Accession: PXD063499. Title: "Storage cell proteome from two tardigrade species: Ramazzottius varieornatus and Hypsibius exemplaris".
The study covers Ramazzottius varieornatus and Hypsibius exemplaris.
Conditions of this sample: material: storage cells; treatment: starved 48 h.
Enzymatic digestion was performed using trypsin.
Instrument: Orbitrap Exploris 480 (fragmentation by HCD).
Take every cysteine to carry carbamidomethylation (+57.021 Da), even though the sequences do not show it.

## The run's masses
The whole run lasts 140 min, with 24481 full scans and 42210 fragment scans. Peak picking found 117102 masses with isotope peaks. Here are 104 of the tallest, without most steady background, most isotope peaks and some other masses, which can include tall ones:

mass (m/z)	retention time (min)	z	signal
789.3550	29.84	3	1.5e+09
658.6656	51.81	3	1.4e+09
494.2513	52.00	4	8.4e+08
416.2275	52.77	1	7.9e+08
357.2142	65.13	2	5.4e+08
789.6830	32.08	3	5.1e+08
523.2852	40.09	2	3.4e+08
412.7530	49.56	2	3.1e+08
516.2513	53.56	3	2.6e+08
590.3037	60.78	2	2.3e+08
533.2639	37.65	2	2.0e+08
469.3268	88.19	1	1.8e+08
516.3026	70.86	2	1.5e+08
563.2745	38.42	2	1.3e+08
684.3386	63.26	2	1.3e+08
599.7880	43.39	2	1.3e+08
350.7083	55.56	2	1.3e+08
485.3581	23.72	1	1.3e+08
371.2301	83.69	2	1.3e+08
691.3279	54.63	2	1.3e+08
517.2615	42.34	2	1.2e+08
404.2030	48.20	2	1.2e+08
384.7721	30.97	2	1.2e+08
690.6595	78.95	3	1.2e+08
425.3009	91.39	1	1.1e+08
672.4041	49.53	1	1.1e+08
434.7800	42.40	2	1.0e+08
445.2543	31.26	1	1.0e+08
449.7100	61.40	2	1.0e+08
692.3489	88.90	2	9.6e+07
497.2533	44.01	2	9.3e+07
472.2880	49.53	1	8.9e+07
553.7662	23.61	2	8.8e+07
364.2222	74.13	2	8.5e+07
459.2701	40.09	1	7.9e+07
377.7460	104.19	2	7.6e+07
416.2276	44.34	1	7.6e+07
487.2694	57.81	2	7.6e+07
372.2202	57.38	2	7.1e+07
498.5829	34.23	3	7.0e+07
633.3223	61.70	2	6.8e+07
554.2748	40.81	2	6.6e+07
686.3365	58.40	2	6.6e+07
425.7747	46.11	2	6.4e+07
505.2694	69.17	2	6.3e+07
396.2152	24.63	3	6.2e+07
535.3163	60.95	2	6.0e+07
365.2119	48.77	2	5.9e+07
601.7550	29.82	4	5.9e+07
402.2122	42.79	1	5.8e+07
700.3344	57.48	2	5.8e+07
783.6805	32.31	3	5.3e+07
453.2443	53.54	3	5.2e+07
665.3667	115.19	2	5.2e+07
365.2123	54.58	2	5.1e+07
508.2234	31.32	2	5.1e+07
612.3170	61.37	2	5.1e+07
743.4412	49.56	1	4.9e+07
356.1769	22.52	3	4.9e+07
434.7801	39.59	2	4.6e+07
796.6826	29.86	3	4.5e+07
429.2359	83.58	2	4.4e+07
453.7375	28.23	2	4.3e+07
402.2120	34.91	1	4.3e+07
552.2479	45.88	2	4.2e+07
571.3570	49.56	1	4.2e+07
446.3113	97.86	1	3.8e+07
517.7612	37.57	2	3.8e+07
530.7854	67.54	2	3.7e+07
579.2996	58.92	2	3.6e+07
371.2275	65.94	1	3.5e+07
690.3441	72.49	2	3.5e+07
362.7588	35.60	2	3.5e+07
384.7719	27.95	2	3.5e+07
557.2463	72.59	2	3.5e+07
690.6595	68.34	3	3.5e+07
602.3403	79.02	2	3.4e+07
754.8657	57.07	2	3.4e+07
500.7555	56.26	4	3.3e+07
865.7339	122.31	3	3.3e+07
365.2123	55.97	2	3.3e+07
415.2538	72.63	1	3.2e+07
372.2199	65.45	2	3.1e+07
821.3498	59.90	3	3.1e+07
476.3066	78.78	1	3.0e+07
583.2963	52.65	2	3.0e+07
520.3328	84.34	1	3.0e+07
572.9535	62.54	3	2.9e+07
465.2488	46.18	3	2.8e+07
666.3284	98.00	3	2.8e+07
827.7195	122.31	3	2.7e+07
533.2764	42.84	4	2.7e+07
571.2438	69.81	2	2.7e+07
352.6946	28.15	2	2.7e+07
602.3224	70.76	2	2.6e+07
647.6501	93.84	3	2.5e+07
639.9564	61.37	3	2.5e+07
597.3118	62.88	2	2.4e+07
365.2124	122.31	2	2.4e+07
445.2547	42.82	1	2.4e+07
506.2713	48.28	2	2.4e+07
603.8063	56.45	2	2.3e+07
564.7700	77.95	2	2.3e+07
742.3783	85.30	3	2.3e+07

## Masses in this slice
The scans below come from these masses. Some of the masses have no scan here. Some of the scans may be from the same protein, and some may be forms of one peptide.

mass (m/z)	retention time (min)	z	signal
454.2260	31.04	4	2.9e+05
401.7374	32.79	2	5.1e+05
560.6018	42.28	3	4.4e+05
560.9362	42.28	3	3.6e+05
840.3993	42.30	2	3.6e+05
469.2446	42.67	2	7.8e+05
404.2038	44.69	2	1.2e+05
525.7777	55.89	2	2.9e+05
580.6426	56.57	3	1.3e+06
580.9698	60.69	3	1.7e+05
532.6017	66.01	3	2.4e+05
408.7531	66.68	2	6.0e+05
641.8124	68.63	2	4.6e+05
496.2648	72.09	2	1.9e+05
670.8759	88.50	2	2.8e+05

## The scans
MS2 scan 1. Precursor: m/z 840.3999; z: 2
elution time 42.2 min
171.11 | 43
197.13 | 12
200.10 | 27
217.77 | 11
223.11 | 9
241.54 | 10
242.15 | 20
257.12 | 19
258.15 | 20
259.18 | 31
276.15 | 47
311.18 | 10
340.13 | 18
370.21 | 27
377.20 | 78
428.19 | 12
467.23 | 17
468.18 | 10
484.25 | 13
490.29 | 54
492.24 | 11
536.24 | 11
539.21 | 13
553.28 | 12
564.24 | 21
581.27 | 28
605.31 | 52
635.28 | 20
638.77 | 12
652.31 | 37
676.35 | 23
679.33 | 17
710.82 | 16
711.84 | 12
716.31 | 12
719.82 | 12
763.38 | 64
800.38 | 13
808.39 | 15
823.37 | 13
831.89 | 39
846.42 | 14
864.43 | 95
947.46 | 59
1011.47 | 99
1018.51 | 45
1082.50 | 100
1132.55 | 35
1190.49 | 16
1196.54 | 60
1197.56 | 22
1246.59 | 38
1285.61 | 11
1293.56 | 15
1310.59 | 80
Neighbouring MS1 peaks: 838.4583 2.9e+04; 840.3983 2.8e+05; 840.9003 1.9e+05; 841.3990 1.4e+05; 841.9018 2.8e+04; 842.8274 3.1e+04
Top candidate: LGAQNNAM(ox)TSADLTEK
Confidence: confident
Other contenders: nothing close
From: 60S ribosomal protein L3 (BV898_02624, A0A1W0X7K2)
Matched peaks: y2+ at 276.15 | y3+ at 377.20 | y4+ at 490.29 | y5+ at 605.31 | y6+ at 676.35 | y7+ at 763.38 | y8+ at 864.43 | y9+ at 1011.47 | y10+ at 1082.50 | y11+ at 1196.54 | y12+ at 1310.59 | y13++ at 719.82 | b2+ at 171.11 | b3+ at 242.15 | b4+ at 370.21 | b5+ at 484.25 | b12+ at 1190.49 | y2-H2O+ at 258.15 | y8-H2O+ at 846.42 | y10-CH4SO+ at 1018.51 | y11-CH4SO+ at 1132.55 | y12-CH4SO+ at 1246.59 | y12-NH3+ at 1293.56 | y13-H2O++ at 710.82 | b5-NH3+ at 467.23 | b6-NH3+ at 581.27 | b7-NH3+ at 652.31 | precursor-NH3++ at 831.89 | int(AQ) at 200.10 | int(GAQ) at 257.12 | int(AQNN) at 428.19

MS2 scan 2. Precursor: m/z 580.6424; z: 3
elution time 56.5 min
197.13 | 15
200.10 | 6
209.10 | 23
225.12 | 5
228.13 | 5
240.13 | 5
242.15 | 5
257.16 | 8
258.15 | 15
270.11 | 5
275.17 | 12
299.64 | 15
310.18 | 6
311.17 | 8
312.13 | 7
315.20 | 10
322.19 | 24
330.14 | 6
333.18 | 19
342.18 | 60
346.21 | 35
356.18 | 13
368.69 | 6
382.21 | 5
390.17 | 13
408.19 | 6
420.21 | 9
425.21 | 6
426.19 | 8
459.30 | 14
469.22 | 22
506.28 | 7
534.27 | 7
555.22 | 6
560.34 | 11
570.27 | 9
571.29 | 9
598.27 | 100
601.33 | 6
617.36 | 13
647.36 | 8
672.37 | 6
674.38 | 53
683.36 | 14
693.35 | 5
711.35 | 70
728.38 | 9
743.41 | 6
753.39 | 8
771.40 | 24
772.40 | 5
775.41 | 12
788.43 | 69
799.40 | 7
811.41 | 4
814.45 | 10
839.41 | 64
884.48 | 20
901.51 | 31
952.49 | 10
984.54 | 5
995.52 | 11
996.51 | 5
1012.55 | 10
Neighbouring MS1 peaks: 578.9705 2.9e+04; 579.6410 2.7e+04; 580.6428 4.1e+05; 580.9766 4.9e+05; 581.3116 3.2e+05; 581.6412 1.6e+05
Top candidate: AHIM(ox)EIQLNGGTIAQK
Confidence: confident
Other contenders: nothing close
From: 60S ribosomal protein L3 (BV898_02624, A0A1W0X7K2)
Matched peaks: y2+ at 275.17 | y3+ at 346.21 | y4+ at 459.30 | y5+ at 560.34 | y6+ at 617.36 | y7+ at 674.38 | y8+ at 788.43 | y9+ at 901.51 | b2+ at 209.10 | b3+ at 322.19 | b4+ at 469.22 | b5+ at 598.27 | b5++ at 299.64 | b6+ at 711.35 | b6++ at 356.18 | b7+ at 839.41 | b7++ at 420.21 | b8+ at 952.49 | y2-H2O+ at 257.16 | y2-NH3+ at 258.15 | y8-NH3+ at 771.40 | y9-NH3+ at 884.48 | y10-NH3+ at 1012.55 | y10-H2O++ at 506.28 | b5-CH4SO+ at 534.27 | b6-CH4SO+ at 647.36 | b7-CH4SO+ at 775.41 | a5+ at 570.27 | a6+ at 683.36 | a7+ at 811.41 | int(AQ) at 200.10 | int(LN) at 228.13 | int(IQ) at 242.15 | int(NGGT) at 330.14 | int(IM(ox)E) at 390.17

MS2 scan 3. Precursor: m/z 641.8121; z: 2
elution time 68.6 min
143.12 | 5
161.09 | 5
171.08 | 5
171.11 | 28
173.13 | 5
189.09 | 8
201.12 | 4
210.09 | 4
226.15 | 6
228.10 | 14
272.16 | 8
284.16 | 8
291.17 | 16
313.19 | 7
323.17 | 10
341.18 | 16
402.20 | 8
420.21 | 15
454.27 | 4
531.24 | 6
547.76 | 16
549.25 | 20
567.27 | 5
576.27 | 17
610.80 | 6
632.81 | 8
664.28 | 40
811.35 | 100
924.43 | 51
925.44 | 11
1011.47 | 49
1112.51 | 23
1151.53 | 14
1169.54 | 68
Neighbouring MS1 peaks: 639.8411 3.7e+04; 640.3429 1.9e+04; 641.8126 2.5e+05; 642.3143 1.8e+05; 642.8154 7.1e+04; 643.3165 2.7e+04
Top candidate: IGTSLFDEEGSK
Confidence: confident
Other contenders: nothing close
From: Phosphoglycerate kinase (RvY_17552-1, A0A1D1W2I0, Ramazzottius varieornatus)
Matched peaks: y3+ at 291.17 | y4+ at 420.21 | y5+ at 549.25 | y6+ at 664.28 | y7+ at 811.35 | y8+ at 924.43 | y9+ at 1011.47 | y10+ at 1112.51 | y11+ at 1169.54 | b2+ at 171.11 | b3+ at 272.16 | y4-H2O+ at 402.20 | y5-H2O+ at 531.24 | y10-H2O++ at 547.76 | y11-H2O+ at 1151.53 | y11-H2O++ at 576.27 | b4-H2O+ at 341.18 | b5-H2O+ at 454.27 | a2+ at 143.12 | precursor-H2O++ at 632.81 | int(TS-CO) at 161.09 | int(TS-H2O) at 171.08 | int(SL-CO) at 173.13 | int(TS) at 189.09 | int(SL) at 201.12

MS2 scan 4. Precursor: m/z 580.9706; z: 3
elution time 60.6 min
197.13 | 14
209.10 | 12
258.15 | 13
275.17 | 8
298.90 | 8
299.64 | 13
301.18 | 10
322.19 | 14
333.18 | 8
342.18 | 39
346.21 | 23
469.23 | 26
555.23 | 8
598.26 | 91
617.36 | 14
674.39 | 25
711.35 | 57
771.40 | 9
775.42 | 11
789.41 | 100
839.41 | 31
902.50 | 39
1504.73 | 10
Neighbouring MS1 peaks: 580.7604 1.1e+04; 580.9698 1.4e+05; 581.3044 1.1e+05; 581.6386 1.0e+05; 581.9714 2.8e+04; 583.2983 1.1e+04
Relative to scan 2, the neutral mass is about 0.98 Da heavier. Shared peaks include scan 2's b5+, b5++, b6+, b7+, y2+, y3+, y6+ and y7+. Moved by the same mass: that scan's y8+ to 789.41, y9+ to 902.50.
Top candidate: AHIM(ox)EIQLN(deam)GGTIAQK
Confidence: fairly confident
Other contenders: nothing close
From: 60S ribosomal protein L3 (BV898_02624, A0A1W0X7K2)
Matched peaks: y2+ at 275.17 | y3+ at 346.21 | y6+ at 617.36 | y7+ at 674.39 | y8+ at 789.41 | y9+ at 902.50 | b2+ at 209.10 | b3+ at 322.19 | b4+ at 469.23 | b5+ at 598.26 | b5++ at 299.64 | b6+ at 711.35 | b7+ at 839.41 | y2-NH3+ at 258.15 | y8-H2O+ at 771.40 | b7-CH4SO+ at 775.42

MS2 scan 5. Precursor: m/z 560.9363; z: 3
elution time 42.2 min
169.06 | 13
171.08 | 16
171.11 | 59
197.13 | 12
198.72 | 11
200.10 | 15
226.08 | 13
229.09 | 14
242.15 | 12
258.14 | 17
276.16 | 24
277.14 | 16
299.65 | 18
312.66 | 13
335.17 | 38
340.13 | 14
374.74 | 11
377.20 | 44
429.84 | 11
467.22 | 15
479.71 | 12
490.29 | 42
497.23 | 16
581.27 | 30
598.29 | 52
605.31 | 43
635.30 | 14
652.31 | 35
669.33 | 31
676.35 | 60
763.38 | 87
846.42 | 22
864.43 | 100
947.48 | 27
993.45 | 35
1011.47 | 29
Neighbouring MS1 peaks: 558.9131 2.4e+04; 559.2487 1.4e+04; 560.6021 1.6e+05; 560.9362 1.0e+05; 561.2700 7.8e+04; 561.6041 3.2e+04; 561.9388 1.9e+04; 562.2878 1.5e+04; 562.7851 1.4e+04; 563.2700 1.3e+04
Top candidate: LGAQNNAM(ox)TSADLTEK via the M+1 peak
Confidence: confident
Other contenders: nothing close
From: 60S ribosomal protein L3 (BV898_02624, A0A1W0X7K2)
Matched peaks: y2+ at 276.16 | y3+ at 377.20 | y4+ at 490.29 | y5+ at 605.31 | y6+ at 676.35 | y7+ at 763.38 | y8+ at 864.43 | y9+ at 1011.47 | b2+ at 171.11 | b3+ at 242.15 | b6+ at 598.29 | b7+ at 669.33 | y2-H2O+ at 258.14 | y8-H2O+ at 846.42 | y9-CH4SO+ at 947.48 | y9-H2O+ at 993.45 | y9-H2O++ at 497.23 | b5-NH3+ at 467.22 | b6-NH3+ at 581.27 | b7-NH3+ at 652.31 | int(AQ) at 200.10 | int(NN) at 229.09

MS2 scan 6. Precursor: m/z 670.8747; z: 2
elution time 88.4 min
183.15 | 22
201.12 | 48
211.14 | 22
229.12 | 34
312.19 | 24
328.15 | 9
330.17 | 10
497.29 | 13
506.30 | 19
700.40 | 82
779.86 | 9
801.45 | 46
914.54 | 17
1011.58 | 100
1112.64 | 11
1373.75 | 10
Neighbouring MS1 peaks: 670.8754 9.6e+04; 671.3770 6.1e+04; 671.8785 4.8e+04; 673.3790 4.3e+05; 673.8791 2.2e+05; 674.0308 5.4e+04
Top candidate: DLTPLTPEVISR
Confidence: fairly confident
Other contenders: nothing close
From: protein-synthesizing GTPase (BV898_11952, A0A1W0WFE6)
Matched peaks: y6+ at 700.40 | y7+ at 801.45 | y8+ at 914.54 | y9+ at 1011.58 | y9++ at 506.30 | y10+ at 1112.64 | b2+ at 229.12 | b3+ at 330.17 | y9-H2O++ at 497.29 | a2+ at 201.12 | int(PL-CO) at 183.15 | int(PL) at 211.14 | int(LTP) at 312.19

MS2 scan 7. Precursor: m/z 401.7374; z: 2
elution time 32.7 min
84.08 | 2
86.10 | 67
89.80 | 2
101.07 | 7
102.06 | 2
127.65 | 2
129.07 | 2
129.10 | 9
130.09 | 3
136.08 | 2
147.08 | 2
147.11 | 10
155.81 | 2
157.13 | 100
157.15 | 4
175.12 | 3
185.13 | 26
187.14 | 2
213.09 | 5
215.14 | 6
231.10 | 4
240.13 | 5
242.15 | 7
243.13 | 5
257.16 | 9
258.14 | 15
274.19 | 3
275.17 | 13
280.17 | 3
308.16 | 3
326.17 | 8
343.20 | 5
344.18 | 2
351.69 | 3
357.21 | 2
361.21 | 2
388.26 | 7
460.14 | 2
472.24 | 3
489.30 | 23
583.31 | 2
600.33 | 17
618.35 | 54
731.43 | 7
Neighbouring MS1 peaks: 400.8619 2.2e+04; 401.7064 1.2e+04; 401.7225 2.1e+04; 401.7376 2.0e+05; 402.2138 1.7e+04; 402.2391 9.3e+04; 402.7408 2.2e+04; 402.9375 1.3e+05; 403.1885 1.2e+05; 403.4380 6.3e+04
Top candidate: ALETLQK
Confidence: tentative
Other contenders: AIETLQK - tentative
Matched peaks (best match): y1+ at 147.11 | y2+ at 275.17 | y3+ at 388.26 | y4+ at 489.30 | y5+ at 618.35 | y6+ at 731.43 | b2+ at 185.13 | y1-H2O+ at 129.10 | y1-NH3+ at 130.09 | y2-H2O+ at 257.16 | y2-NH3+ at 258.14 | y5-H2O+ at 600.33 | y6-H2O++ at 357.21 | a2+ at 157.13 | int(TL-CO) at 187.14 | int(ET-H2O) at 213.09 | int(TL) at 215.14 | int(ET) at 231.10 | int(LQ) at 242.15 | int(LE) at 243.13 | int(LET-H2O) at 326.17 | int(TLQ) at 343.20 | int(LET) at 344.18 | imm. K-NH3 at 84.08 | imm. L/I at 86.10 | imm. Q at 101.07 | imm. E at 102.06

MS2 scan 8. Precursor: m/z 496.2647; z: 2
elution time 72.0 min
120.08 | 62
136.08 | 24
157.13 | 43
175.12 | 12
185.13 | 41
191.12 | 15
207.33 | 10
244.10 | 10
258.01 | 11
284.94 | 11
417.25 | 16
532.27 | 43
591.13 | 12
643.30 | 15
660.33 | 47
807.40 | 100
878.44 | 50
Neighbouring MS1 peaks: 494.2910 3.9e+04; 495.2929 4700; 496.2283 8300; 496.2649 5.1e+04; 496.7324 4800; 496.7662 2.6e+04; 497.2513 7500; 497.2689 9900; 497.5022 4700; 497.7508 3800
Top candidate: LAFQDLER
Confidence: confident
Other contenders: nothing close
From: protein-synthesizing GTPase (BV898_11952, A0A1W0WFE6)
Matched peaks: y1+ at 175.12 | y3+ at 417.25 | y4+ at 532.27 | y5+ at 660.33 | y6+ at 807.40 | y7+ at 878.44 | b2+ at 185.13 | y5-NH3+ at 643.30 | a2+ at 157.13 | imm. F at 120.08

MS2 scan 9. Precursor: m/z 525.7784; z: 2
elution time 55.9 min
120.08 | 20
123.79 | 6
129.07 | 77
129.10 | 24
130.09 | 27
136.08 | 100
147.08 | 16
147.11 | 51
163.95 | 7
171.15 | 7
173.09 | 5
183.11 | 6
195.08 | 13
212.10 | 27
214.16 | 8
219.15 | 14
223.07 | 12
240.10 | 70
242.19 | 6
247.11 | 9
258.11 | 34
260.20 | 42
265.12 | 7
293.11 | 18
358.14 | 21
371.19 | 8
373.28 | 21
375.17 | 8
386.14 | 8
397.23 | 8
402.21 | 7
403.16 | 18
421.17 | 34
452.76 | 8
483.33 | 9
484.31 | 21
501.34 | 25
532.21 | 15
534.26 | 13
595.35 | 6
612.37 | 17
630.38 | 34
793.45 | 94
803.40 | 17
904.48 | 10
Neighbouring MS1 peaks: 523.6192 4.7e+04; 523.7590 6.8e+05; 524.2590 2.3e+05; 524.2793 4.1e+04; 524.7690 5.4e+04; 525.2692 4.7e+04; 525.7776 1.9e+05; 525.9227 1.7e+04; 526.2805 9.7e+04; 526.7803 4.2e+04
Top candidate: EQYEQILK
Confidence: confident
Other contenders: nothing close
From: protein-synthesizing GTPase (BV898_11952, A0A1W0WFE6)
Matched peaks: y1+ at 147.11 | y2+ at 260.20 | y3+ at 373.28 | y4+ at 501.34 | y5+ at 630.38 | y6+ at 793.45 | y6++ at 397.23 | b2+ at 258.11 | b3+ at 421.17 | y1-H2O+ at 129.10 | y1-NH3+ at 130.09 | y2-H2O+ at 242.19 | y4-H2O+ at 483.33 | y4-NH3+ at 484.31 | y5-H2O+ at 612.37 | y7-NH3+ at 904.48 | b2-H2O+ at 240.10 | b3-H2O+ at 403.16 | b4-H2O+ at 532.21 | int(YE-CO) at 265.12 | int(YE) at 293.11 | int(EQI) at 371.19 | int(YEQI) at 534.26 | imm. Y at 136.08

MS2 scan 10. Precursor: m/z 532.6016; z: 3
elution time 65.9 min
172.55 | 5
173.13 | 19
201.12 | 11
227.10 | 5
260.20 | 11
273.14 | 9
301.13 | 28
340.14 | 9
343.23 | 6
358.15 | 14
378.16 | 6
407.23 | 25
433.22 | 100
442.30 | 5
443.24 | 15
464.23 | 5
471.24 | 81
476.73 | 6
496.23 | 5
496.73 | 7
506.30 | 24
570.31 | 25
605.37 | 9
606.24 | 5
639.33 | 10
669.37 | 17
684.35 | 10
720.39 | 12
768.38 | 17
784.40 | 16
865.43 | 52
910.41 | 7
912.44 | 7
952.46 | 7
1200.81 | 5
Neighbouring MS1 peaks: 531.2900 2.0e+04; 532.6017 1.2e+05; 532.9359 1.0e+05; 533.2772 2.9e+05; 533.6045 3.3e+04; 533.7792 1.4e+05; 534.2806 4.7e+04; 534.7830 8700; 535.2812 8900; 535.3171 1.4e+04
Top candidate: HYGIVNQDYVM(ox)LK
Confidence: confident
Other contenders: nothing close
From: 60S ribosomal protein L3 (BV898_02624, A0A1W0X7K2)
Matched peaks: y2+ at 260.20 | y3+ at 407.23 | y4+ at 506.30 | y5+ at 669.37 | y6+ at 784.40 | y7+ at 912.44 | b2+ at 301.13 | b3+ at 358.15 | b4+ at 471.24 | b5+ at 570.31 | b6+ at 684.35 | y3-CH4SO+ at 343.23 | y4-CH4SO+ at 442.30 | y5-CH4SO+ at 605.37 | y6-CH4SO+ at 720.39 | y11-H2O++ at 639.33 | b3-H2O+ at 340.14 | b8-NH3+ at 910.41 | a2+ at 273.14 | a4+ at 443.24

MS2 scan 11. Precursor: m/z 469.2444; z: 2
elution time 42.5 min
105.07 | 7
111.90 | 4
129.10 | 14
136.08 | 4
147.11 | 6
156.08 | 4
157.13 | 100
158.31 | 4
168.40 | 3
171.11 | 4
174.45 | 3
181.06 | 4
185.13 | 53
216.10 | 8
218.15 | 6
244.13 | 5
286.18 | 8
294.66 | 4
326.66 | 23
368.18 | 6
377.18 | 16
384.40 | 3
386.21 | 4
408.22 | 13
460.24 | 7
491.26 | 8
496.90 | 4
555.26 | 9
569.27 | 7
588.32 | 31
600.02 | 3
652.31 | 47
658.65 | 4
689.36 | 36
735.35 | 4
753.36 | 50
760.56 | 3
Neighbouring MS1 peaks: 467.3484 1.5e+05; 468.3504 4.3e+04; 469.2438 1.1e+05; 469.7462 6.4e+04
Top candidate: AITPM(ox)GGFK
Confidence: confident
Other contenders: nothing close
From: 60S ribosomal protein L3 (BV898_02624, A0A1W0X7K2)
Matched peaks: y1+ at 147.11 | y4+ at 408.22 | y5+ at 555.26 | y6+ at 652.31 | y6++ at 326.66 | y7+ at 753.36 | y7++ at 377.18 | b2+ at 185.13 | b3+ at 286.18 | y1-H2O+ at 129.10 | y5-CH4SO+ at 491.26 | y6-CH4SO+ at 588.32 | y6-CH4SO++ at 294.66 | y7-CH4SO+ at 689.36 | y7-H2O+ at 735.35 | y7-H2O++ at 368.18 | b6-H2O+ at 569.27 | a2+ at 157.13 | precursor-H2O++ at 460.24

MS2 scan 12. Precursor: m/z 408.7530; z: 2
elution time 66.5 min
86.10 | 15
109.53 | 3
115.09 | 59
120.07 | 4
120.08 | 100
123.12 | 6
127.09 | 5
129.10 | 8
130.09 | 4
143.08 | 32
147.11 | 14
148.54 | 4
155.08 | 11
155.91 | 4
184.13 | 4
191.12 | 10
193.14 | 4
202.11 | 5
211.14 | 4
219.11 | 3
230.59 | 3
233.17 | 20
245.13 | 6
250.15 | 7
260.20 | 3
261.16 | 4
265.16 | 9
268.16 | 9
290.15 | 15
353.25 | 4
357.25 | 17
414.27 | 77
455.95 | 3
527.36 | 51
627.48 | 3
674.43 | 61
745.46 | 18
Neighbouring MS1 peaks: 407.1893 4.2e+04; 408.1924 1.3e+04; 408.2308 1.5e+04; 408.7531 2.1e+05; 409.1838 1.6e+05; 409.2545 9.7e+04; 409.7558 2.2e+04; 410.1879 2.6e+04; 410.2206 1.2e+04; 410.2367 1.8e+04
Top candidate: AAFLGPLK
Confidence: confident
Other contenders: nothing close
From: 60S ribosomal protein L3 (BV898_02624, A0A1W0X7K2)
Matched peaks: y1+ at 147.11 | y2+ at 260.20 | y3+ at 357.25 | y4+ at 414.27 | y5+ at 527.36 | y6+ at 674.43 | y7+ at 745.46 | b2+ at 143.08 | b3+ at 290.15 | y1-H2O+ at 129.10 | y1-NH3+ at 130.09 | a2+ at 115.09 | int(GP-CO) at 127.09 | int(GP) at 155.08 | int(AF-CO) at 191.12 | int(PL) at 211.14 | int(AF) at 219.11 | int(FL-CO) at 233.17 | int(FL) at 261.16 | int(LGP) at 268.16 | imm. L/I at 86.10 | imm. F at 120.08

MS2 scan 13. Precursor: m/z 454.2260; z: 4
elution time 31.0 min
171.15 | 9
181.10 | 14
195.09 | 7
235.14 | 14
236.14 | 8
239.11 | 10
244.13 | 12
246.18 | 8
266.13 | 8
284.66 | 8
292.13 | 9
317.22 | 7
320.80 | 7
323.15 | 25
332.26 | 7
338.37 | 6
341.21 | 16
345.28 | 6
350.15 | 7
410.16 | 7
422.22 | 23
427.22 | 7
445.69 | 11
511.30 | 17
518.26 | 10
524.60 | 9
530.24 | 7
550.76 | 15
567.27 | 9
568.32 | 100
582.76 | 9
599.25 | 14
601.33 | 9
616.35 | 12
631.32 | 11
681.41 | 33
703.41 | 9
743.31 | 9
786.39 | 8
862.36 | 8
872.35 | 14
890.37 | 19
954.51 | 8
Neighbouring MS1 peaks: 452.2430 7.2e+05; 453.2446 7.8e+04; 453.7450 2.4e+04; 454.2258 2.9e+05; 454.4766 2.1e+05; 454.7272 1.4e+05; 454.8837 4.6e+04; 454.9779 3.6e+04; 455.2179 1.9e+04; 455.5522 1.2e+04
Top candidate: SGVYQHTSGSELGGHAVK
Confidence: fairly confident
Other contenders: nothing close
From: Cathepsin B (BV898_11902, A0A1W0WFF1)
Matched peaks: y2+ at 246.18 | y3+ at 317.22 | y5+ at 511.30 | y6+ at 568.32 | y6++ at 284.66 | y7+ at 681.41 | y7++ at 341.21 | y10+ at 954.51 | y13+++ at 427.22 | b3+ at 244.13 | y13-H2O++ at 631.32 | int(GH) at 195.09 | int(HT) at 239.11 | int(QH) at 266.13 | int(YQ) at 292.13 | int(GGHA) at 323.15 | int(YQHT) at 530.24

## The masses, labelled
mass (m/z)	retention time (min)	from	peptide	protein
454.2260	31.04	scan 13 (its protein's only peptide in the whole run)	SGVYQHTSGSELGGHAVK	Cathepsin B (A0A1W0WFF1) (rests on one peptide)
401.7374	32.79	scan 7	ALETLQK (I or L uncertain)	-
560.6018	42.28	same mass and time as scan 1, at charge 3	LGAQNNAM(ox)TSADLTEK	60S ribosomal protein L3 (A0A1W0X7K2)
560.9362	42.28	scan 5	LGAQNNAM(ox)TSADLTEK via the M+1 peak	60S ribosomal protein L3 (A0A1W0X7K2)
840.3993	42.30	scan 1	LGAQNNAM(ox)TSADLTEK	60S ribosomal protein L3 (A0A1W0X7K2)
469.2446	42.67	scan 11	AITPM(ox)GGFK	60S ribosomal protein L3 (A0A1W0X7K2)
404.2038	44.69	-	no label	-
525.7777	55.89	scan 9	EQYEQILK	protein-synthesizing GTPase (A0A1W0WFE6)
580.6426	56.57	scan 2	AHIM(ox)EIQLNGGTIAQK	60S ribosomal protein L3 (A0A1W0X7K2)
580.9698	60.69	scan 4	AHIM(ox)EIQLN(deam)GGTIAQK	60S ribosomal protein L3 (A0A1W0X7K2)
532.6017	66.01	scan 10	HYGIVNQDYVM(ox)LK	60S ribosomal protein L3 (A0A1W0X7K2)
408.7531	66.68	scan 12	AAFLGPLK	60S ribosomal protein L3 (A0A1W0X7K2)
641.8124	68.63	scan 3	IGTSLFDEEGSK	Phosphoglycerate kinase (A0A1D1W2I0)
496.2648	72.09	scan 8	LAFQDLER	protein-synthesizing GTPase (A0A1W0WFE6)
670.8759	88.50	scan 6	DLTPLTPEVISR	protein-synthesizing GTPase (A0A1W0WFE6)

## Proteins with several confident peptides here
- Scans 1, 2, 4, 5, 10, 11 and 12: 5 peptides of 60S ribosomal protein L3 (BV898_02624, A0A1W0X7K2). These scans cover residues 178-193, 297-334 and 386-393 of its 405 residues.
- Scans 6, 8 and 9: 3 peptides of protein-synthesizing GTPase (BV898_11952, A0A1W0WFE6). These scans cover residues 11-18, 23-34 and 198-205 of its 470 residues.